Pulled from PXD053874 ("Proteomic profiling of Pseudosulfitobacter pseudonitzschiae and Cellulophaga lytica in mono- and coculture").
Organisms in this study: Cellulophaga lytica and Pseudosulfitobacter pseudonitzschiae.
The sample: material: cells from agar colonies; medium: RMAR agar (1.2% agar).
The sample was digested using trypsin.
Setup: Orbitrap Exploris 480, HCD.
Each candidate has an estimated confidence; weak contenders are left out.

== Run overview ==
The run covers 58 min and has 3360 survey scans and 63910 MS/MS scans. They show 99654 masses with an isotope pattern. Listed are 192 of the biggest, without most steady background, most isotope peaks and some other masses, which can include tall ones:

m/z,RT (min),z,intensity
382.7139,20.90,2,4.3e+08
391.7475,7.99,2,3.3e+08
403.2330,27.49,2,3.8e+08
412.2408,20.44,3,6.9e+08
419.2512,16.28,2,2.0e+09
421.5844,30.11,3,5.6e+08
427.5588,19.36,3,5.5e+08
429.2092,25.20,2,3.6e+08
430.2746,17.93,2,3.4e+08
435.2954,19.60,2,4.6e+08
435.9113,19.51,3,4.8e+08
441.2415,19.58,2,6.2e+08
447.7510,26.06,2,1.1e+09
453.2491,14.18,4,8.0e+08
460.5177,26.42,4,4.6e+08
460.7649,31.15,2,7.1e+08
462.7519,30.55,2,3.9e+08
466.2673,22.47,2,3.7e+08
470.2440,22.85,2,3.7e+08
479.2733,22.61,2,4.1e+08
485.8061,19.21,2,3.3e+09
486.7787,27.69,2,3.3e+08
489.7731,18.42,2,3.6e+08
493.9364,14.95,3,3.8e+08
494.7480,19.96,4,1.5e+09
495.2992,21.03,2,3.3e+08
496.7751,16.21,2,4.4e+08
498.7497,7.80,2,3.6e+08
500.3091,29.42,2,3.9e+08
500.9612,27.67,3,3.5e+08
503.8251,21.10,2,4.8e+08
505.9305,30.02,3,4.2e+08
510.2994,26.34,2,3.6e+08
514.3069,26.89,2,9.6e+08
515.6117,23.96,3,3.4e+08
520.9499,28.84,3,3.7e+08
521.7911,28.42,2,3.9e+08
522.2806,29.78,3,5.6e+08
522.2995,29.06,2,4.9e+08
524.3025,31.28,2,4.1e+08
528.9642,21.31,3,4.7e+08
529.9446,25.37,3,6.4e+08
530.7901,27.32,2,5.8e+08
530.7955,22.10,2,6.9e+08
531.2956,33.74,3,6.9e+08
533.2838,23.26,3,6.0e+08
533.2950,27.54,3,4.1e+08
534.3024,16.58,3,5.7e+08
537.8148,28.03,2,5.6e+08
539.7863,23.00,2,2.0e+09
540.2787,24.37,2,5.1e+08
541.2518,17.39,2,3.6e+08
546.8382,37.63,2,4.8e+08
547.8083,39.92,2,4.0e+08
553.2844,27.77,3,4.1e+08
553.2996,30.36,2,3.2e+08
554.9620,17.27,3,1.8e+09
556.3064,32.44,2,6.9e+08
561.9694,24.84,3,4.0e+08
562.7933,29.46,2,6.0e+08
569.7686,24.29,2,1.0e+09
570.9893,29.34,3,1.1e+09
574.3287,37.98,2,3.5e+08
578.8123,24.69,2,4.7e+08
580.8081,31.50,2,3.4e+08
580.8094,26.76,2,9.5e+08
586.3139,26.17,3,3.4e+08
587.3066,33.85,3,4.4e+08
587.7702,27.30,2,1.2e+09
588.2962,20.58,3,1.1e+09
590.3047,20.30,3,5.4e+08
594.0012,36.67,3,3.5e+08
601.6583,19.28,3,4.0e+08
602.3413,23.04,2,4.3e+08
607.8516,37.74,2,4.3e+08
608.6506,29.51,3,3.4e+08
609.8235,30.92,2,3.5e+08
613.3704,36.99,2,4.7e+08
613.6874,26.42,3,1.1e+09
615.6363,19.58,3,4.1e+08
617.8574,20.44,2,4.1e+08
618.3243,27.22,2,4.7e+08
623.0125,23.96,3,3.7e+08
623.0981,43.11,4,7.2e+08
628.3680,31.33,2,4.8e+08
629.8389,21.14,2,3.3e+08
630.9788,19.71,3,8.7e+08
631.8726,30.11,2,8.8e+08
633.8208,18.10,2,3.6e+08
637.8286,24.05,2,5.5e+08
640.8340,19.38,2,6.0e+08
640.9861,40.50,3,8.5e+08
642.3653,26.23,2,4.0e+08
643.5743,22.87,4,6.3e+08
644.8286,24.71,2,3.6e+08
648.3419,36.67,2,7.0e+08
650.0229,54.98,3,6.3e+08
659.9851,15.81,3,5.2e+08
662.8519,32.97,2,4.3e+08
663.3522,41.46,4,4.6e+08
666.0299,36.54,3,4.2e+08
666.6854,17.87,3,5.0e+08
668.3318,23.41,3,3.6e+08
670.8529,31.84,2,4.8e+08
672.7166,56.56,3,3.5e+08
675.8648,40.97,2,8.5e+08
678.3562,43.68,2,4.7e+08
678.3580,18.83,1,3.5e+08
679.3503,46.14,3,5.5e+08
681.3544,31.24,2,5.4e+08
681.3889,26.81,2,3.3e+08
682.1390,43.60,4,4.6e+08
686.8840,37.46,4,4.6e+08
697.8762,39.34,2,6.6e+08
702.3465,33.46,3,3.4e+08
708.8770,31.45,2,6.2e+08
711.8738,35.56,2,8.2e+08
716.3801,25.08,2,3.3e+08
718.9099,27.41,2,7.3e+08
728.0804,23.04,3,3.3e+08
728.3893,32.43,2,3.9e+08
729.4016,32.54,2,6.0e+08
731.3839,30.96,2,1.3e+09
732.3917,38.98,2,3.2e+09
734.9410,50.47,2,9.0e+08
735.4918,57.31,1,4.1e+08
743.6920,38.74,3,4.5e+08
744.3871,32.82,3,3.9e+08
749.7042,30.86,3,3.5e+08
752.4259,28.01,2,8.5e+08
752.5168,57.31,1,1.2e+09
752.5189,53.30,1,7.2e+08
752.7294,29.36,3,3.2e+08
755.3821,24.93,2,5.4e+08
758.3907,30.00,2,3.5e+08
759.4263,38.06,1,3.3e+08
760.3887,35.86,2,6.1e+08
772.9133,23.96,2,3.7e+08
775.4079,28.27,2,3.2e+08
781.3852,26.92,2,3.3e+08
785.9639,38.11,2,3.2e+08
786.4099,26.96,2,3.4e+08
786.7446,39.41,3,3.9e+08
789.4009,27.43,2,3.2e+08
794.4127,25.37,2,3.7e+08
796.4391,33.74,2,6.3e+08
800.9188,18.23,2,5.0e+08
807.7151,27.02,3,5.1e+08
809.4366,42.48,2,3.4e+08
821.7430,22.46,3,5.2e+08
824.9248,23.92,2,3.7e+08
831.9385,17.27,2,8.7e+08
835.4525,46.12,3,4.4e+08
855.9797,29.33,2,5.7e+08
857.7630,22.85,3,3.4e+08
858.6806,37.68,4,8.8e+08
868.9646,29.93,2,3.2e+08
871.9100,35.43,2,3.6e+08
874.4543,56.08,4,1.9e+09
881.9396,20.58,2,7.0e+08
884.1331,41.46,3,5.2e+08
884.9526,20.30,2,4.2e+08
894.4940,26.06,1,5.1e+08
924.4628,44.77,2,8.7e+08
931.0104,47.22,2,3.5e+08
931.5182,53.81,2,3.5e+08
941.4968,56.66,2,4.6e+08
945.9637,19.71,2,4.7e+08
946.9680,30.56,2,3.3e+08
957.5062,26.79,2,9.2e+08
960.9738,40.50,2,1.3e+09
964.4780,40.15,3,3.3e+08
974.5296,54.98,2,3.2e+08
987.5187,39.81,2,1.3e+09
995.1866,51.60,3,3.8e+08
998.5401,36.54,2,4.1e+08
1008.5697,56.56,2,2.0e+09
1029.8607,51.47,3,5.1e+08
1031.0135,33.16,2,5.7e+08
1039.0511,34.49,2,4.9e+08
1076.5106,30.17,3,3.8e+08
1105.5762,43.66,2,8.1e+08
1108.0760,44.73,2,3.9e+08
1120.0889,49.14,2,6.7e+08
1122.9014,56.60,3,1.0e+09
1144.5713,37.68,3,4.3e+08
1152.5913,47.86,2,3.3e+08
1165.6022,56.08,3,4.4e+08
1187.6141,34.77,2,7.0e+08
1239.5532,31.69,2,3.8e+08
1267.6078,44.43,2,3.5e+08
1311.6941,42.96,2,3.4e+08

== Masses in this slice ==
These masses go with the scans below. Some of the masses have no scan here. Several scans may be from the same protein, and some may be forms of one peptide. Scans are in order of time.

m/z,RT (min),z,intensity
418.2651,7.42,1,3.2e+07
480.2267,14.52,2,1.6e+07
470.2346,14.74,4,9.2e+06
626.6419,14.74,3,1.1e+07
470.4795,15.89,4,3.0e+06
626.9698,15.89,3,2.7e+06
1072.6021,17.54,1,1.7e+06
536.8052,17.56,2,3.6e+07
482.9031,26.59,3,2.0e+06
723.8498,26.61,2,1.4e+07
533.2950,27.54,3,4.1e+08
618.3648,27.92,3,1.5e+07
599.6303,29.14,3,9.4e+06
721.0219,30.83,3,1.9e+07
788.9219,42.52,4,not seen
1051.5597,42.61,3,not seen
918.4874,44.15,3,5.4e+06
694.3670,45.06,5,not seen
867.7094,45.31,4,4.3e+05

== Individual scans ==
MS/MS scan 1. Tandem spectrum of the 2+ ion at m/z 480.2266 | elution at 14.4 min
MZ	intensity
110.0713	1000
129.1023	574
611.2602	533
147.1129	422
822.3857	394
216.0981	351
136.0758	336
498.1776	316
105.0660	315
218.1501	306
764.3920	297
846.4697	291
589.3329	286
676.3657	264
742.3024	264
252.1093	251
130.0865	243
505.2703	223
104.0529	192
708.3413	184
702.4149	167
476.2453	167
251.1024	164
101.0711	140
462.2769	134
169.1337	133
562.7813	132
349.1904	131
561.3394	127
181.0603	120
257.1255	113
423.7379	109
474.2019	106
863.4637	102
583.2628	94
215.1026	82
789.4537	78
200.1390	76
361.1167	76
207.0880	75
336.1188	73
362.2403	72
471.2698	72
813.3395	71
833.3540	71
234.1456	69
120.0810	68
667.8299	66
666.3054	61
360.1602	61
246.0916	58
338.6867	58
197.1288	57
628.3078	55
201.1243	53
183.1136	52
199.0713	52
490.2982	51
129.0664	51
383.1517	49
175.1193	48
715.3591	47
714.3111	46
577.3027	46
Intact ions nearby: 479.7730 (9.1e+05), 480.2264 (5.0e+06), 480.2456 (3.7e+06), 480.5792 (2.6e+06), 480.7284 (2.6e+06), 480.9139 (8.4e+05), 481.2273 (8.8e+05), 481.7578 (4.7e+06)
Shortlist: {"HNMDLMAK": 0.99}
Peak identities: 147.1129 [y1]; 218.1501 [y2]; 349.1904 [y3]; 462.2769 [y4]; 577.3027 [y5]; 708.3413 [y6]; 822.3857 [y7]; 252.1093 [b2]; 383.1517 [b3]; 498.1776 [b4]; 611.2602 [b5]; 742.3024 [b6]; 813.3395 [b7]; 129.1023 [y1-H2O]; 130.0865 [y1-NH3]; 200.1390 [y2-H2O]; 201.1243 [y2-NH3]; 583.2628 [a5]; 714.3111 [a6]; 246.0916 [internal NM]; 360.1602 [internal MDL]; 361.1167 [internal NMD]; 474.2019 [internal NMDL]; 104.0529 [immonium M]; 110.0713 [immonium H]
Likely also present: SQVDYGLDAQKSK (3+, m/z 480.25): 216.0981 [b2]; 234.1456 [y2]; 362.2403 [y3]; 490.2982 [y4]; 561.3394 [y5]; 676.3657 [y6]; 846.4697 [y8]

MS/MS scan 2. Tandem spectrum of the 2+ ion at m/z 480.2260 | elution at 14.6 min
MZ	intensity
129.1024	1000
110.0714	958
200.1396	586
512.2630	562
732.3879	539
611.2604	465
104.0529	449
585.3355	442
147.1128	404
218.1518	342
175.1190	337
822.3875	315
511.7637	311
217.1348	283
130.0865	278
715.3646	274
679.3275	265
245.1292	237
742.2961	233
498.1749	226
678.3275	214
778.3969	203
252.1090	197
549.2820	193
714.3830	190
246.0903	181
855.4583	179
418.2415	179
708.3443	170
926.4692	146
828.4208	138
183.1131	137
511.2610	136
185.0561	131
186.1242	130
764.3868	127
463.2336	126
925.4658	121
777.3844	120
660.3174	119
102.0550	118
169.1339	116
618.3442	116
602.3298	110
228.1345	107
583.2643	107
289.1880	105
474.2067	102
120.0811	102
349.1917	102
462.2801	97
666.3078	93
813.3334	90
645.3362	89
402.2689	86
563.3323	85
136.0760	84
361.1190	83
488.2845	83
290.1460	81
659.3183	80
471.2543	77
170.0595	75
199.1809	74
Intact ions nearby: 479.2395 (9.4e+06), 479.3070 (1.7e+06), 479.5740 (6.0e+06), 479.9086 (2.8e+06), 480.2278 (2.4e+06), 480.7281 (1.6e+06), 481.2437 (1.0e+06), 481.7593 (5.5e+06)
Same precursor as scan 1 and at about the same time. Shared peaks include that scan's b6, b7, y1, y2, y3, y4, y6 and y7.
Shortlist: {"HNMDLMAK": 0.99}
Peak identities: 147.1128 [y1]; 218.1518 [y2]; 349.1917 [y3]; 462.2801 [y4]; 708.3443 [y6]; 822.3875 [y7]; 252.1090 [b2]; 498.1749 [b4]; 611.2604 [b5]; 742.2961 [b6]; 813.3334 [b7]; 129.1024 [y1-H2O]; 130.0865 [y1-NH3]; 200.1396 [y2-H2O]; 583.2643 [a5]; 361.1190 [internal NMD]; 104.0529 [immonium M]; 110.0714 [immonium H]
Likely also present: DNGKPFVEMKDR (3+, m/z 479.24): 175.1190 [y1]; 290.1460 [y2]; 418.2415 [y3]; 549.2820 [y4]; 659.3183 [b6]; 678.3275 [y5]

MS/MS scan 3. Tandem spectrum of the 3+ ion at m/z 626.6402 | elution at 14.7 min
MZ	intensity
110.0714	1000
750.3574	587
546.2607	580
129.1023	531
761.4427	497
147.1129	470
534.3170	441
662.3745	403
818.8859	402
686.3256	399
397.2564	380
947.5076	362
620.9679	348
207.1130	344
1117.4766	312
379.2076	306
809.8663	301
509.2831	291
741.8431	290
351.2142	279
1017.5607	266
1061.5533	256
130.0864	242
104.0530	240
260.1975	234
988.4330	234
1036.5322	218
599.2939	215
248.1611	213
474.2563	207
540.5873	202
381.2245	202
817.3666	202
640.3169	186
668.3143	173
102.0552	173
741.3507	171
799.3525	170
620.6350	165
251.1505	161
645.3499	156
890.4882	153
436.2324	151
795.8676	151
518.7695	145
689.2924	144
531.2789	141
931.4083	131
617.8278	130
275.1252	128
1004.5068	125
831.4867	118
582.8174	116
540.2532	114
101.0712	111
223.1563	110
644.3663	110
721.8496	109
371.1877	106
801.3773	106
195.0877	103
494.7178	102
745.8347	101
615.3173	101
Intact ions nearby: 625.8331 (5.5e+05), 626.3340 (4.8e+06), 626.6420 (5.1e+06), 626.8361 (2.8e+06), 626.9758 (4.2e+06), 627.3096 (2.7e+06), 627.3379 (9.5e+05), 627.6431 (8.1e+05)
Shortlist: {"GALHGYSMNGEVQHHIK": 0.99}
Peak identities: 147.1129 [y1]; 260.1975 [y2]; 397.2564 [y3]; 534.3170 [y4]; 662.3745 [y5]; 761.4427 [y6]; 381.2245 [y6++]; 890.4882 [y7]; 947.5076 [y8]; 474.2563 [y8++]; 1061.5533 [y9]; 531.2789 [y9++]; 640.3169 [y11++]; 721.8496 [y12++]; 750.3574 [y13++]; 818.8859 [y14++]; 546.2607 [y14+++]; 379.2076 [b4]; 436.2324 [b5]; 599.2939 [b6]; 686.3256 [b7]; 817.3666 [b8]; 931.4083 [b9]; 988.4330 [b10]; 494.7178 [b10++]; 1117.4766 [b11]; 809.8663 [b15++]; 129.1023 [y1-H2O]; 130.0864 [y1-NH3]; 645.3499 [y5-NH3]; 741.3507 [y13-H2O++]; 741.8431 [y13-NH3++]; 668.3143 [b7-H2O]; 799.3525 [b8-H2O]; 101.0712 [a2]; 351.2142 [a4]; 620.6350 [precursor-H2O+++]; 620.9679 [precursor-NH3+++]; 195.0877 [internal HG]; 223.1563 [internal LH-CO]; 251.1505 [internal LH]; 275.1252 [internal HH]; 102.0552 [immonium E]; 104.0530 [immonium M]; 110.0714 [immonium H]

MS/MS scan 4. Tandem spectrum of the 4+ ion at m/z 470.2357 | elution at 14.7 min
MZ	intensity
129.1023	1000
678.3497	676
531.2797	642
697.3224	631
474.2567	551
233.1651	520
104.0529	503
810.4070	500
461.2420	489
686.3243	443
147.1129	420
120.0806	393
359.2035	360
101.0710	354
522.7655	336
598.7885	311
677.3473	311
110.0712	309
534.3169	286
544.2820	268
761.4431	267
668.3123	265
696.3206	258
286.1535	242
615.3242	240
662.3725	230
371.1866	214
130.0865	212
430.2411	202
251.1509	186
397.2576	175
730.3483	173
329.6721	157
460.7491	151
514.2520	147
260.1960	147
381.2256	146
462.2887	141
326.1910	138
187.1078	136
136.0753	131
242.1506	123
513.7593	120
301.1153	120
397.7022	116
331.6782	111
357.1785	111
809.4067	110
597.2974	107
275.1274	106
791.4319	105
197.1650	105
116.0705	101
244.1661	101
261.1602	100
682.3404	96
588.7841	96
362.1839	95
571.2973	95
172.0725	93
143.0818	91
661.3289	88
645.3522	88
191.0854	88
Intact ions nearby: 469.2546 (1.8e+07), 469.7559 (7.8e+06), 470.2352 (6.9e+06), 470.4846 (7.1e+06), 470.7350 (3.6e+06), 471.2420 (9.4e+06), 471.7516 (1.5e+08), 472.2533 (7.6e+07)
The same neutral mass as scan 3, at another charge and at about the same time. The peaks in common include scan 3's y2, y3, y4, y5, y6, y6++, y8++ and y9++.
Shortlist: {"GALHGYSMNGEVQHHIK": 0.99}
Peak identities: 147.1129 [y1]; 260.1960 [y2]; 397.2576 [y3]; 534.3169 [y4]; 662.3725 [y5]; 761.4431 [y6]; 381.2256 [y6++]; 474.2567 [y8++]; 531.2797 [y9++]; 242.1506 [b3]; 686.3243 [b7]; 129.1023 [y1-H2O]; 130.0865 [y1-NH3]; 645.3522 [y5-NH3]; 522.7655 [y9-NH3++]; 668.3123 [b7-H2O]; 101.0710 [a2]; 301.1153 [internal NGE]; 357.1785 [internal EVQ]; 104.0529 [immonium M]; 110.0712 [immonium H]; 136.0753 [immonium Y]

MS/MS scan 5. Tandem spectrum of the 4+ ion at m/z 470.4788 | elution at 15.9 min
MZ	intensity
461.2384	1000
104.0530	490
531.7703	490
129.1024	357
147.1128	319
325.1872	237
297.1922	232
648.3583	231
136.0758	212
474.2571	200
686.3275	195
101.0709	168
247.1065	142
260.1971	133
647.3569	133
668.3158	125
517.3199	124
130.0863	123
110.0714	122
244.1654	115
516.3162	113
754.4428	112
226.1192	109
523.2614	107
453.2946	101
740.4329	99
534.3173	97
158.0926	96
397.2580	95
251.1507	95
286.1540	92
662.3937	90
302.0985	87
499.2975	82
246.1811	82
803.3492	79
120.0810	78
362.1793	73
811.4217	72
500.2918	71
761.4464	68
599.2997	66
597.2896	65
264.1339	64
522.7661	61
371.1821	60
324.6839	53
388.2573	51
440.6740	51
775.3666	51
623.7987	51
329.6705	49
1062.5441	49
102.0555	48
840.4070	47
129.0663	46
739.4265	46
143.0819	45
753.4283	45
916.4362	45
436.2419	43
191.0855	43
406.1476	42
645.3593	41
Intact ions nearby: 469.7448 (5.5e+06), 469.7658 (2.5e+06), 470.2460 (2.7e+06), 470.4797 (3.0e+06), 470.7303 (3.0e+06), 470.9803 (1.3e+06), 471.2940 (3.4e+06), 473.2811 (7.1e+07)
Relative to scan 4, this peptide measures about 0.97 Da heavier. Shared peaks include scan 4's b7, y1, y2, y3, y4, y6 and y8++. Moved by the same mass, divided by the ion's charge: scan 4's y9++ to 531.7703.
Shortlist: {"GALHGYSMN[+0.9840]GEVQHHIK": 0.99}
Peak identities: 147.1128 [y1]; 260.1971 [y2]; 397.2580 [y3]; 534.3173 [y4]; 761.4464 [y6]; 474.2571 [y8++]; 1062.5441 [y9]; 531.7703 [y9++]; 597.2896 [y10++]; 129.0663 [b2]; 599.2997 [b6]; 686.3275 [b7]; 129.1024 [y1-H2O]; 130.0863 [y1-NH3]; 645.3593 [y5-NH3]; 522.7661 [y9-H2O++]; 523.2614 [y9-NH3++]; 668.3158 [b7-H2O]; 101.0709 [a2]; 302.0985 [internal N[+0.9840]GE]; 102.0555 [immonium E]; 104.0530 [immonium M]; 110.0714 [immonium H]; 136.0758 [immonium Y]

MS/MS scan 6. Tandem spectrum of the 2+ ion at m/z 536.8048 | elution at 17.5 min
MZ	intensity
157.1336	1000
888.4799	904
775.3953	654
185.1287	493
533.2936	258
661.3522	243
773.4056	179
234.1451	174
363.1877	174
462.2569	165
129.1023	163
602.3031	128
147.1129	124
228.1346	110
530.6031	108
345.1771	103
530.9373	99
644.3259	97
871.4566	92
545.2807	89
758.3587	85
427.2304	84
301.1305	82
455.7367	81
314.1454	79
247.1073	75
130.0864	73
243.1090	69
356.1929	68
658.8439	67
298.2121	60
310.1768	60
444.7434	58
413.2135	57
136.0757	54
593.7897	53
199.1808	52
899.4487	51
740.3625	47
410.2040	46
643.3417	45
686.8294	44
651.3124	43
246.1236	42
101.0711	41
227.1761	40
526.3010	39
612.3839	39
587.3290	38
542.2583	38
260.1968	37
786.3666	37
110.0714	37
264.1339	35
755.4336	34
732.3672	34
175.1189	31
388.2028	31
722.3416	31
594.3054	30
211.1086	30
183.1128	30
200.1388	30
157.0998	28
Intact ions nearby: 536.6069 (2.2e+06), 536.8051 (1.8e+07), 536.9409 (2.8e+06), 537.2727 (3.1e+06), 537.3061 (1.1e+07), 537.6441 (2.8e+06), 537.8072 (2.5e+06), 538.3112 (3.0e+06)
Shortlist: {"AILNQAVESK": 0.99}
Peak identities: 147.1129 [y1]; 234.1451 [y2]; 363.1877 [y3]; 462.2569 [y4]; 533.2936 [y5]; 661.3522 [y6]; 775.3953 [y7]; 388.2028 [y7++]; 888.4799 [y8]; 444.7434 [y8++]; 185.1287 [b2]; 298.2121 [b3]; 129.1023 [y1-H2O]; 130.0864 [y1-NH3]; 345.1771 [y3-H2O]; 643.3417 [y6-H2O]; 644.3259 [y6-NH3]; 871.4566 [y8-NH3]; 157.1336 [a2]; 199.1808 [internal IL-CO]; 200.1388 [internal LN-CO]; 227.1761 [internal IL]; 228.1346 [internal LN]; 243.1090 [internal NQ]; 314.1454 [internal NQA]; 356.1929 [internal LNQ]; 413.2135 [internal NQAV]; 427.2304 [internal LNQA]; 101.0711 [immonium Q]

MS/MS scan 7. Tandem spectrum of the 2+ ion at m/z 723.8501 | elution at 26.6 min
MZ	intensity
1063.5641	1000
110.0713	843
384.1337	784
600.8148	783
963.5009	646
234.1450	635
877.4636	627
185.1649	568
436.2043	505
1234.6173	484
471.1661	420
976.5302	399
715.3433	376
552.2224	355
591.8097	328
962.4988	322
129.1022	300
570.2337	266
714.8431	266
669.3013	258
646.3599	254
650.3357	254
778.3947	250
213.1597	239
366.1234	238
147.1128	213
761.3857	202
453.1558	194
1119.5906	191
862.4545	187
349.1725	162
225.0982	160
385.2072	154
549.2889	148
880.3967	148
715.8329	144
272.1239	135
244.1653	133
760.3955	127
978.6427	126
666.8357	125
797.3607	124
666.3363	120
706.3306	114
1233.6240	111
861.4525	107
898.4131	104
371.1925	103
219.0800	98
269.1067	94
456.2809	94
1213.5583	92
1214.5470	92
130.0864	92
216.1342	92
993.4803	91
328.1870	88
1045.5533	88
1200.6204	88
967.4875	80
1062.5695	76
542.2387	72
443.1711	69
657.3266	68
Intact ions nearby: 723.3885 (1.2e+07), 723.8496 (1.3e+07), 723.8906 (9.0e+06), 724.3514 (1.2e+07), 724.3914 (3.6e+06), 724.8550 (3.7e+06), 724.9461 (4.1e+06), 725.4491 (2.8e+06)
Shortlist: {"DMHSVVQTISDSK": 0.99}
Peak identities: 147.1128 [y1]; 234.1450 [y2]; 349.1725 [y3]; 436.2043 [y4]; 549.2889 [y5]; 650.3357 [y6]; 778.3947 [y7]; 877.4636 [y8]; 976.5302 [y9]; 1063.5641 [y10]; 1200.6204 [y11]; 600.8148 [y11++]; 666.3363 [y12++]; 384.1337 [b3]; 471.1661 [b4]; 570.2337 [b5]; 669.3013 [b6]; 797.3607 [b7]; 898.4131 [b8]; 1213.5583 [b11]; 129.1022 [y1-H2O]; 130.0864 [y1-NH3]; 216.1342 [y2-H2O]; 1045.5533 [y10-H2O]; 591.8097 [y11-H2O++]; 657.3266 [y12-H2O++]; 366.1234 [b3-H2O]; 453.1558 [b4-H2O]; 552.2224 [b5-H2O]; 880.3967 [b8-H2O]; 993.4803 [b9-H2O]; 219.0800 [a2]; 443.1711 [a4]; 542.2387 [a5]; 714.8431 [precursor-H2O++]; 225.0982 [internal HS]; 269.1067 [internal MH]; 110.0713 [immonium H]; 666.8357 [y12++ iso1]; 715.3433 [precursor-H2O++ iso1]

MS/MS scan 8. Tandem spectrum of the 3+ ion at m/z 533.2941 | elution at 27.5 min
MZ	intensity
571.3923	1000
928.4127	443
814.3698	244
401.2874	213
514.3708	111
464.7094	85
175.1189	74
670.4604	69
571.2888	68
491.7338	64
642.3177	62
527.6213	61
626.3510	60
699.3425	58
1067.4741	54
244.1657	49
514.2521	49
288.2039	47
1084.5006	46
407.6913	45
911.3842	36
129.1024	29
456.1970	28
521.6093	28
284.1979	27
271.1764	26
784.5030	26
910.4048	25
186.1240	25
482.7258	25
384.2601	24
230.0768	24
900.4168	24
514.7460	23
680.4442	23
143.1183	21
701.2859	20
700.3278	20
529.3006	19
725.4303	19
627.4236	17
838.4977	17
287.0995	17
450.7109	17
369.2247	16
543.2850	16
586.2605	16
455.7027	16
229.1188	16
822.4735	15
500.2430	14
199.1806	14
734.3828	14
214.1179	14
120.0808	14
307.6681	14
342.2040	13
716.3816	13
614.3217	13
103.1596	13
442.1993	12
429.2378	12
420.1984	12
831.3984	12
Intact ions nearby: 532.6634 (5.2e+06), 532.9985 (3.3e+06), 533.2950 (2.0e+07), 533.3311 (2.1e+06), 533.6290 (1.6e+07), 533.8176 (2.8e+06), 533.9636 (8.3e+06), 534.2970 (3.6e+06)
Shortlist: no peptide assigned

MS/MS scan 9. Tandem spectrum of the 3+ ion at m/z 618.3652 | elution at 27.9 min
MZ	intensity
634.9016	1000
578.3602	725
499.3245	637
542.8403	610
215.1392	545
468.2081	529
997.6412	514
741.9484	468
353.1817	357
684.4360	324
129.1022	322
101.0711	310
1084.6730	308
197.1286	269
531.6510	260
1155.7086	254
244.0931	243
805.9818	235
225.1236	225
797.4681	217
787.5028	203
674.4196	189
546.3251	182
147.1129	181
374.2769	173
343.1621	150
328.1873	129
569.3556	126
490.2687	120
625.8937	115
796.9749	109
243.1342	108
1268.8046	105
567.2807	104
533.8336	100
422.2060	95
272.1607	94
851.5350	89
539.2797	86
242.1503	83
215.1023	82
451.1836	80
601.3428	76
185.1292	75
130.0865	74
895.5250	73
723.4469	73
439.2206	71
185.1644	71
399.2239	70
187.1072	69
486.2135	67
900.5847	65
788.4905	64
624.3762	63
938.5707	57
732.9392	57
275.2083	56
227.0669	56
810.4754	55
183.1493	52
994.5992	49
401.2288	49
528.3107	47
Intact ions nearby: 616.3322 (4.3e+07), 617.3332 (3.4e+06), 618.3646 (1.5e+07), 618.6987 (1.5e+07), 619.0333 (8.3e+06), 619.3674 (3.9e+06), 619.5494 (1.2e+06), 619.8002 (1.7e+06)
Shortlist: {"ELQDVLASPIIKGDVKK": 0.99}
Peak identities: 147.1129 [y1]; 275.2083 [y2]; 374.2769 [y3]; 546.3251 [y5]; 674.4196 [y6]; 787.5028 [y7]; 900.5847 [y8]; 997.6412 [y9]; 499.3245 [y9++]; 1084.6730 [y10]; 542.8403 [y10++]; 1155.7086 [y11]; 578.3602 [y11++]; 1268.8046 [y12]; 634.9016 [y12++]; 684.4360 [y13++]; 741.9484 [y14++]; 805.9818 [y15++]; 243.1342 [b2]; 129.1022 [y1-H2O]; 130.0865 [y1-NH3]; 528.3107 [y5-H2O]; 533.8336 [y10-H2O++]; 569.3556 [y11-H2O++]; 625.8937 [y12-H2O++]; 732.9392 [y14-H2O++]; 796.9749 [y15-H2O++]; 797.4681 [y15-NH3++]; 225.1236 [b2-H2O]; 353.1817 [b3-H2O]; 468.2081 [b4-H2O]; 567.2807 [b5-H2O]; 215.1392 [a2]; 185.1292 [internal LA]; 187.1072 [internal DV-CO]; 215.1023 [internal DV]; 242.1503 [internal LQ]; 244.0931 [internal QD]; 272.1607 [internal LAS]; 328.1873 [internal DVL]; 343.1621 [internal QDV]; 399.2239 [internal DVLA]; 624.3762 [internal PIIKGD]; 101.0711 [immonium Q]

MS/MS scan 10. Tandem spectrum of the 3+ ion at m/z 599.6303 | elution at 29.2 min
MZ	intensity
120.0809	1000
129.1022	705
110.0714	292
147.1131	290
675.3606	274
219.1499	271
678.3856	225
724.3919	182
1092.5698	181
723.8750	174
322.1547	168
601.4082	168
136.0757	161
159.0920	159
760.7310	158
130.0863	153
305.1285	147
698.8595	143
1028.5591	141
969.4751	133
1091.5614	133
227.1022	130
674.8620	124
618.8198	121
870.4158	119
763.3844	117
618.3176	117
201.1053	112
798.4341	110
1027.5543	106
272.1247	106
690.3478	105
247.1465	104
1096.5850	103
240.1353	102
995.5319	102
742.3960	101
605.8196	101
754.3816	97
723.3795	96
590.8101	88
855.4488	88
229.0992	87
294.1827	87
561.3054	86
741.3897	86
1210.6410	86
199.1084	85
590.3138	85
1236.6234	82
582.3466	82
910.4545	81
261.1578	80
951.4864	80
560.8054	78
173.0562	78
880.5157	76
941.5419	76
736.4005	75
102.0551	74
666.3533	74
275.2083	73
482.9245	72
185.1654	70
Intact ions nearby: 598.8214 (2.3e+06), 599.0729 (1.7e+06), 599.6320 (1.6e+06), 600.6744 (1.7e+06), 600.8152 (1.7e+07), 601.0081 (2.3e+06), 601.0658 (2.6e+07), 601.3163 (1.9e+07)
Shortlist: {"GDVEWNTDYETVLKK": 0.99}
Peak identities: 147.1131 [y1]; 275.2083 [y2]; 880.5157 [y7]; 1096.5850 [y9]; 1210.6410 [y10]; 605.8196 [y10++]; 698.8595 [y11++]; 763.3844 [y12++]; 173.0562 [b2]; 272.1247 [b3]; 129.1022 [y1-H2O]; 130.0863 [y1-NH3]; 690.3478 [y11-NH3++]; 754.3816 [y12-H2O++]; 102.0551 [immonium E]; 136.0757 [immonium Y]; 159.0920 [immonium W]

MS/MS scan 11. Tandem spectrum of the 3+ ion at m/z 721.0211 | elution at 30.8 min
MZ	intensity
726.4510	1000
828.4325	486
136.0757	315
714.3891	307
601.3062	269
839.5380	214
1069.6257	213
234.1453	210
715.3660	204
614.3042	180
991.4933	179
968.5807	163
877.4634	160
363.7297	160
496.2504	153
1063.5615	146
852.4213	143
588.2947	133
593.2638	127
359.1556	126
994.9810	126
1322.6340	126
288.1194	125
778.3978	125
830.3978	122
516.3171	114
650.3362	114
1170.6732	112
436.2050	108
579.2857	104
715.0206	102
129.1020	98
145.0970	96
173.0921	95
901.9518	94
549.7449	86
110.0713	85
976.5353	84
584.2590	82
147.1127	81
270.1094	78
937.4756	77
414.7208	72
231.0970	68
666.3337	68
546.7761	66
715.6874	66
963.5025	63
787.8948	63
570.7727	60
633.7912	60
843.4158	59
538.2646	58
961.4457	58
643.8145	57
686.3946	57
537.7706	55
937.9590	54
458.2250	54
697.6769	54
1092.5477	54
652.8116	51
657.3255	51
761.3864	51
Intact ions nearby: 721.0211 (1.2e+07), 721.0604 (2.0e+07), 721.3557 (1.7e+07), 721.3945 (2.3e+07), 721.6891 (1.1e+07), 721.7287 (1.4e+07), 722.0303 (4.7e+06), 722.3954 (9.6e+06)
Against scan 7, the neutral mass is about 714.36 Da heavier. Shared peaks include scan 7's y2, y4, y6, y7, y8, y9, y10 and y12++.
Shortlist: {"ATDAVEKDMHSVVQTISDSK": 0.99}
Peak identities: 147.1127 [y1]; 234.1453 [y2]; 436.2050 [y4]; 650.3362 [y6]; 778.3978 [y7]; 877.4634 [y8]; 976.5353 [y9]; 1063.5615 [y10]; 666.3337 [y12++]; 787.8948 [y14++]; 852.4213 [y15++]; 901.9518 [y16++]; 937.4756 [y17++]; 994.9810 [y18++]; 173.0921 [b2]; 288.1194 [b3]; 359.1556 [b4]; 458.2250 [b5]; 715.3660 [b7]; 830.3978 [b8]; 961.4457 [b9]; 549.7449 [b10++]; 593.2638 [b11++]; 129.1020 [y1-H2O]; 657.3255 [y12-H2O++]; 843.4158 [y15-H2O++]; 270.1094 [b3-H2O]; 584.2590 [b11-H2O++]; 633.7912 [b12-H2O++]; 145.0970 [a2]; 715.0206 [precursor-H2O+++]; 110.0713 [immonium H]
Likely also present: RQTNTINYTTELPLAQGIK (3+, m/z 721.06): 516.3171 [y5]; 601.3062 [b5]; 714.3891 [b6]; 726.4510 [y7]; 828.4325 [b7]; 839.5380 [y8]; 968.5807 [y9]; 991.4933 [b8]; 1069.6257 [y10]; 1092.5477 [b9]; 1170.6732 [y11]; 1322.6340 [b11]

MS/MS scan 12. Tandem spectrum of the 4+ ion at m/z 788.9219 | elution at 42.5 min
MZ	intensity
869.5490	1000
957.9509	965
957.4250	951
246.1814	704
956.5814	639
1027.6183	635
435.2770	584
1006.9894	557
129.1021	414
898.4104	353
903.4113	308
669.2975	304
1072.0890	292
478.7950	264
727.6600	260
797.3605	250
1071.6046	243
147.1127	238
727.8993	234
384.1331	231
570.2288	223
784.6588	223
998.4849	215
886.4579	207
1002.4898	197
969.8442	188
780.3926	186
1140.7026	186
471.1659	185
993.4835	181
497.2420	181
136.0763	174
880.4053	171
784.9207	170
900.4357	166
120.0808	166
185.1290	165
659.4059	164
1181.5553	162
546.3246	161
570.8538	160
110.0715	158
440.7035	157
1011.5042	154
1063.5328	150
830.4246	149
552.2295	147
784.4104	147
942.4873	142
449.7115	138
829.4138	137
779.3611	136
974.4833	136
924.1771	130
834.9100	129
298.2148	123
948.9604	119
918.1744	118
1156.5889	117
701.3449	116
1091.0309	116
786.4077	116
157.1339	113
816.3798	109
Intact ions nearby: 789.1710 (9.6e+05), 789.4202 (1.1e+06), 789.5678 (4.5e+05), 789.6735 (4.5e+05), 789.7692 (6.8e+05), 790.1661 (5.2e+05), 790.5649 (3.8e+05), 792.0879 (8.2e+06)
Compared with scan 7, this peptide measures about 1705.97 Da heavier. Recurring here: scan 7's b3, b4, b5, b6, b7, b8 and y1.
Shortlist: {"DMHSVVQTISDSKELQDVLASPIIKGDVK": 0.99}
Peak identities: 147.1127 [y1]; 246.1814 [y2]; 546.3246 [y5]; 659.4059 [y6]; 869.5490 [y8]; 435.2770 [y8++]; 956.5814 [y9]; 478.7950 [y9++]; 1027.6183 [y10]; 1140.7026 [y11]; 570.8538 [y11++]; 1071.6046 [y20++]; 384.1331 [b3]; 471.1659 [b4]; 570.2288 [b5]; 669.2975 [b6]; 797.3605 [b7]; 898.4104 [b8]; 449.7115 [b8++]; 1011.5042 [b9]; 779.3611 [b14++]; 1006.9894 [b18++]; 1063.5328 [b19++]; 969.8442 [b27+++]; 129.1021 [y1-H2O]; 552.2295 [b5-H2O]; 880.4053 [b8-H2O]; 440.7035 [b8-H2O++]; 993.4835 [b9-H2O]; 497.2420 [b9-H2O++]; 998.4849 [b18-NH3++]; 784.4104 [precursor-H2O++++]; 784.6588 [precursor-NH3++++]; 157.1339 [internal LA-CO]; 185.1290 [internal LA]; 110.0715 [immonium H]

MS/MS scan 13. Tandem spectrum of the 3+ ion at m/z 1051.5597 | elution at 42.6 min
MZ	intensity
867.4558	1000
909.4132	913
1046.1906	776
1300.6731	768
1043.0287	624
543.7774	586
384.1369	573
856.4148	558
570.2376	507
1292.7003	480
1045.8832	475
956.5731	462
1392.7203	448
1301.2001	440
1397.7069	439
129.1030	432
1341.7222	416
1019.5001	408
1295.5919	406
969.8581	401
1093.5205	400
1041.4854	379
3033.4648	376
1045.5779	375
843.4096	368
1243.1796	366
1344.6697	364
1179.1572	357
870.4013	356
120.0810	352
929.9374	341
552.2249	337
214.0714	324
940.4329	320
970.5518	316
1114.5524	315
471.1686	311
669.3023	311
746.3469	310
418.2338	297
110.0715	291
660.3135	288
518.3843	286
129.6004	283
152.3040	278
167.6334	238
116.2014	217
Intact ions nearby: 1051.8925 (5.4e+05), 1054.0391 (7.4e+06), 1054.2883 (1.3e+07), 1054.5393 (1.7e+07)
The same neutral mass as scan 12, in a different charge state and at about the same time. The peaks in common include scan 12's b3, b4, b5, b6 and y9.
Shortlist: {"DMHSVVQTISDSKELQDVLASPIIKGDVK": 0.90}
Peak identities: 418.2338 [y4]; 956.5731 [y9]; 970.5518 [y18++]; 384.1369 [b3]; 471.1686 [b4]; 570.2376 [b5]; 669.3023 [b6]; 129.1030 [y1-H2O]; 552.2249 [b5-H2O]; 1045.5779 [precursor-H2O+++]; 1045.8832 [precursor-NH3+++]; 110.0715 [immonium H]

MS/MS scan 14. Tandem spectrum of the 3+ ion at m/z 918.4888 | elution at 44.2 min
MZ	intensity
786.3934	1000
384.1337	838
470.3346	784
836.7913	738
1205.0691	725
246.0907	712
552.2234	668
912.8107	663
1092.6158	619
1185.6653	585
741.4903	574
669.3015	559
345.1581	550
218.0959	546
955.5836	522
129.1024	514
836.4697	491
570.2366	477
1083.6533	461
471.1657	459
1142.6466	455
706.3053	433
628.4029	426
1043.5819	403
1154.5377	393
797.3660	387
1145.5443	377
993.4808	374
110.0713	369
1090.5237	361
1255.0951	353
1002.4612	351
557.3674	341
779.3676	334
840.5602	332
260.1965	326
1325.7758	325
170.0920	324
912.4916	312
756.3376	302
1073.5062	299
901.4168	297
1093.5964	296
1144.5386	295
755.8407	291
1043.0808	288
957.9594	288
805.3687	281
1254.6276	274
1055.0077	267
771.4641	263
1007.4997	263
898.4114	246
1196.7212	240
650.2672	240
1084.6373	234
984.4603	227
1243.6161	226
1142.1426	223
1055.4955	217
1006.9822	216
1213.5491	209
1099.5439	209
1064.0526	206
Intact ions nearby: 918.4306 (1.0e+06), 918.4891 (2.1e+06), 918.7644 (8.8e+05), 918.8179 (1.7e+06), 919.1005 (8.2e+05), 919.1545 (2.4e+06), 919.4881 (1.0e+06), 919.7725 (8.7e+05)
Compared with scan 13, the neutral mass is about 399.21 Da lighter. Recurring here: that scan's b3, b4, b5 and b6. Moved by the same mass: scan 13's y9 to 557.3674 (y5 here).
Shortlist: {"DMHSVVQTISDSKELQDVLASPIIK": 0.99}
Peak identities: 260.1965 [y2]; 470.3346 [y4]; 557.3674 [y5]; 628.4029 [y6]; 741.4903 [y7]; 840.5602 [y8]; 955.5836 [y9]; 1083.6533 [y10]; 1196.7212 [y11]; 1325.7758 [y12]; 1043.0808 [y19++]; 1092.6158 [y20++]; 1142.1426 [y21++]; 1185.6653 [y22++]; 836.4697 [y23+++]; 384.1337 [b3]; 471.1657 [b4]; 570.2366 [b5]; 669.3015 [b6]; 797.3660 [b7]; 898.4114 [b8]; 1213.5491 [b11]; 779.3676 [b14++]; 1006.9822 [b18++]; 129.1024 [y1-H2O]; 552.2234 [b5-H2O]; 993.4808 [b9-H2O]; 1055.0077 [b19-NH3++]; 1090.5237 [b20-NH3++]; 912.4916 [precursor-H2O+++]; 912.8107 [precursor-NH3+++]; 110.0713 [immonium H]; 1043.5819 [y19++ iso1]; 1142.6466 [y21++ iso1]

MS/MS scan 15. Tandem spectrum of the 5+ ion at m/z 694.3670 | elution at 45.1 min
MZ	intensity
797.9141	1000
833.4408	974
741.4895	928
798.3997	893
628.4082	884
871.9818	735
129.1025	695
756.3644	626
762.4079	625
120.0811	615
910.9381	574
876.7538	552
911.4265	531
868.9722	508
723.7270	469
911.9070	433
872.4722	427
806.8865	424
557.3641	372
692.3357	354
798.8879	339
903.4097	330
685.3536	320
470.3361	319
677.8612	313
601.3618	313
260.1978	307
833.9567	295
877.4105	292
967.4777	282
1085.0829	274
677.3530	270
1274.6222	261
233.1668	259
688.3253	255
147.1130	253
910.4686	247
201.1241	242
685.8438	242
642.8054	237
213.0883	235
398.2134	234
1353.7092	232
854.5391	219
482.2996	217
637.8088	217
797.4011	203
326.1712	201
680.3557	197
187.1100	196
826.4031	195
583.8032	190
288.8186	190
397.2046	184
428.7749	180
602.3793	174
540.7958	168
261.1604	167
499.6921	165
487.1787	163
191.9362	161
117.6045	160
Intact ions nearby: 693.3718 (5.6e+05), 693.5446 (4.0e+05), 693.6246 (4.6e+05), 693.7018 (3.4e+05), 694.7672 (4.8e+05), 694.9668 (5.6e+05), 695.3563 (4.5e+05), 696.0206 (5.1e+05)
Compared with scan 14, this peptide measures about 714.35 Da heavier. The peaks in common include that scan's y2, y4, y5, y6 and y7.
Shortlist: {"ATDAVEKDMHSVVQTISDSKELQDVLASPIIK": 0.90}
Peak identities: 147.1130 [y1]; 260.1978 [y2]; 470.3361 [y4]; 557.3641 [y5]; 628.4082 [y6]; 741.4895 [y7]; 871.9818 [y16++]; 642.8054 [b12++]; 692.3357 [b13++]; 756.3644 [b14++]; 806.8865 [b15++]; 876.7538 [b24+++]; 129.1025 [y1-H2O]

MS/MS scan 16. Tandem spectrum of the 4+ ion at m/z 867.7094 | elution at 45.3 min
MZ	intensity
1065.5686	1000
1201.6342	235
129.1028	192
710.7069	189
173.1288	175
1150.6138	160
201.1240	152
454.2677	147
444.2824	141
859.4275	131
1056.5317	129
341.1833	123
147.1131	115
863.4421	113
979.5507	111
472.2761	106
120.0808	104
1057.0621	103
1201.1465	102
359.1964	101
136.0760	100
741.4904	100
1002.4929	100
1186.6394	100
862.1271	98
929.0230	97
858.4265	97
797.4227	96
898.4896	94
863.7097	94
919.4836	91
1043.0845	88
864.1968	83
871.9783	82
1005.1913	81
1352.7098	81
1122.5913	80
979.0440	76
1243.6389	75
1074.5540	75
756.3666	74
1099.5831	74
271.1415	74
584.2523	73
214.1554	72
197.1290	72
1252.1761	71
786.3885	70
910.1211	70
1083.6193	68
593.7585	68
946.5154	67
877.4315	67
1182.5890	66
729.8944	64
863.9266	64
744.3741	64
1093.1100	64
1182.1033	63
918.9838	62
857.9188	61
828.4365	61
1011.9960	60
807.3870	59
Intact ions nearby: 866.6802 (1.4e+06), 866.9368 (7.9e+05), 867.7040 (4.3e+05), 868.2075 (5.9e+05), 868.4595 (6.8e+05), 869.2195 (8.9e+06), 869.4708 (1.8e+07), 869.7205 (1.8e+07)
Same neutral mass as scan 15, at another charge and at about the same time. Shared peaks include scan 15's b14++, y1, y7 and y16++.
Shortlist: {"ATDAVEKDMHSVVQTISDSKELQDVLASPIIK": 0.60}
Peak identities: 147.1131 [y1]; 741.4904 [y7]; 1083.6193 [y10]; 871.9783 [y16++]; 979.0440 [y18++]; 1043.0845 [y19++]; 756.3666 [b14++]; 863.4421 [b16++]; 129.1028 [y1-H2O]; 584.2523 [b11-H2O++]; 979.5507 [y18++ iso1]

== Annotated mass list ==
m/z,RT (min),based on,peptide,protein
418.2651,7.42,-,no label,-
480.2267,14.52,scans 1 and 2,HNMDLMAK,Protein disulfide isomerase (F0RAH2)
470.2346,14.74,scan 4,GALHGYSMNGEVQHHIK,Protein disulfide isomerase (F0RAH2)
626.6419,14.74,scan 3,GALHGYSMNGEVQHHIK,Protein disulfide isomerase (F0RAH2)
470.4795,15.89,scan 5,GALHGYSMN[+0.9840]GEVQHHIK,Protein disulfide isomerase (F0RAH2)
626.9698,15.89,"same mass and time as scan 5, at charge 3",GALHGYSMN[+0.9840]GEVQHHIK,Protein disulfide isomerase (F0RAH2)
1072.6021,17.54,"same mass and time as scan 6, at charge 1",AILNQAVESK,atpH
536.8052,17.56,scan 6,AILNQAVESK,atpH
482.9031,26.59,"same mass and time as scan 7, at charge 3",DMHSVVQTISDSK,atpH
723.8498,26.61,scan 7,DMHSVVQTISDSK,atpH
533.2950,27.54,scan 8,no label,-
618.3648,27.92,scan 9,ELQDVLASPIIKGDVKK,atpH
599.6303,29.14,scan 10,GDVEWNTDYETVLKK,Protein disulfide isomerase (F0RAH2)
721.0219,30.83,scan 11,ATDAVEKDMHSVVQTISDSK,atpH
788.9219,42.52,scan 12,DMHSVVQTISDSKELQDVLASPIIKGDVK,atpH
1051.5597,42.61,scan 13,DMHSVVQTISDSKELQDVLASPIIKGDVK,atpH
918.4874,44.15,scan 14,DMHSVVQTISDSKELQDVLASPIIK,atpH
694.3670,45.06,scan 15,ATDAVEKDMHSVVQTISDSKELQDVLASPIIK,atpH
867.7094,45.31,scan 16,ATDAVEKDMHSVVQTISDSKELQDVLASPIIK (uncertain),"atpH, if the peptide is right"

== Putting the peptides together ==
- Scans 1, 2, 3, 4, 5 and 10: 3 peptides of Protein disulfide isomerase (Celly_2718, F0RAH2). These scans cover residues 24-38, 100-107 and 128-144 of its 151 residues.
- Scans 6, 7, 9, 11, 12, 13, 14 and 15: 7 peptides of ATP synthase subunit delta (atpH, F0RHV4). These scans cover residues 13-59 of its 179 residues. Scan 16 may belong here too.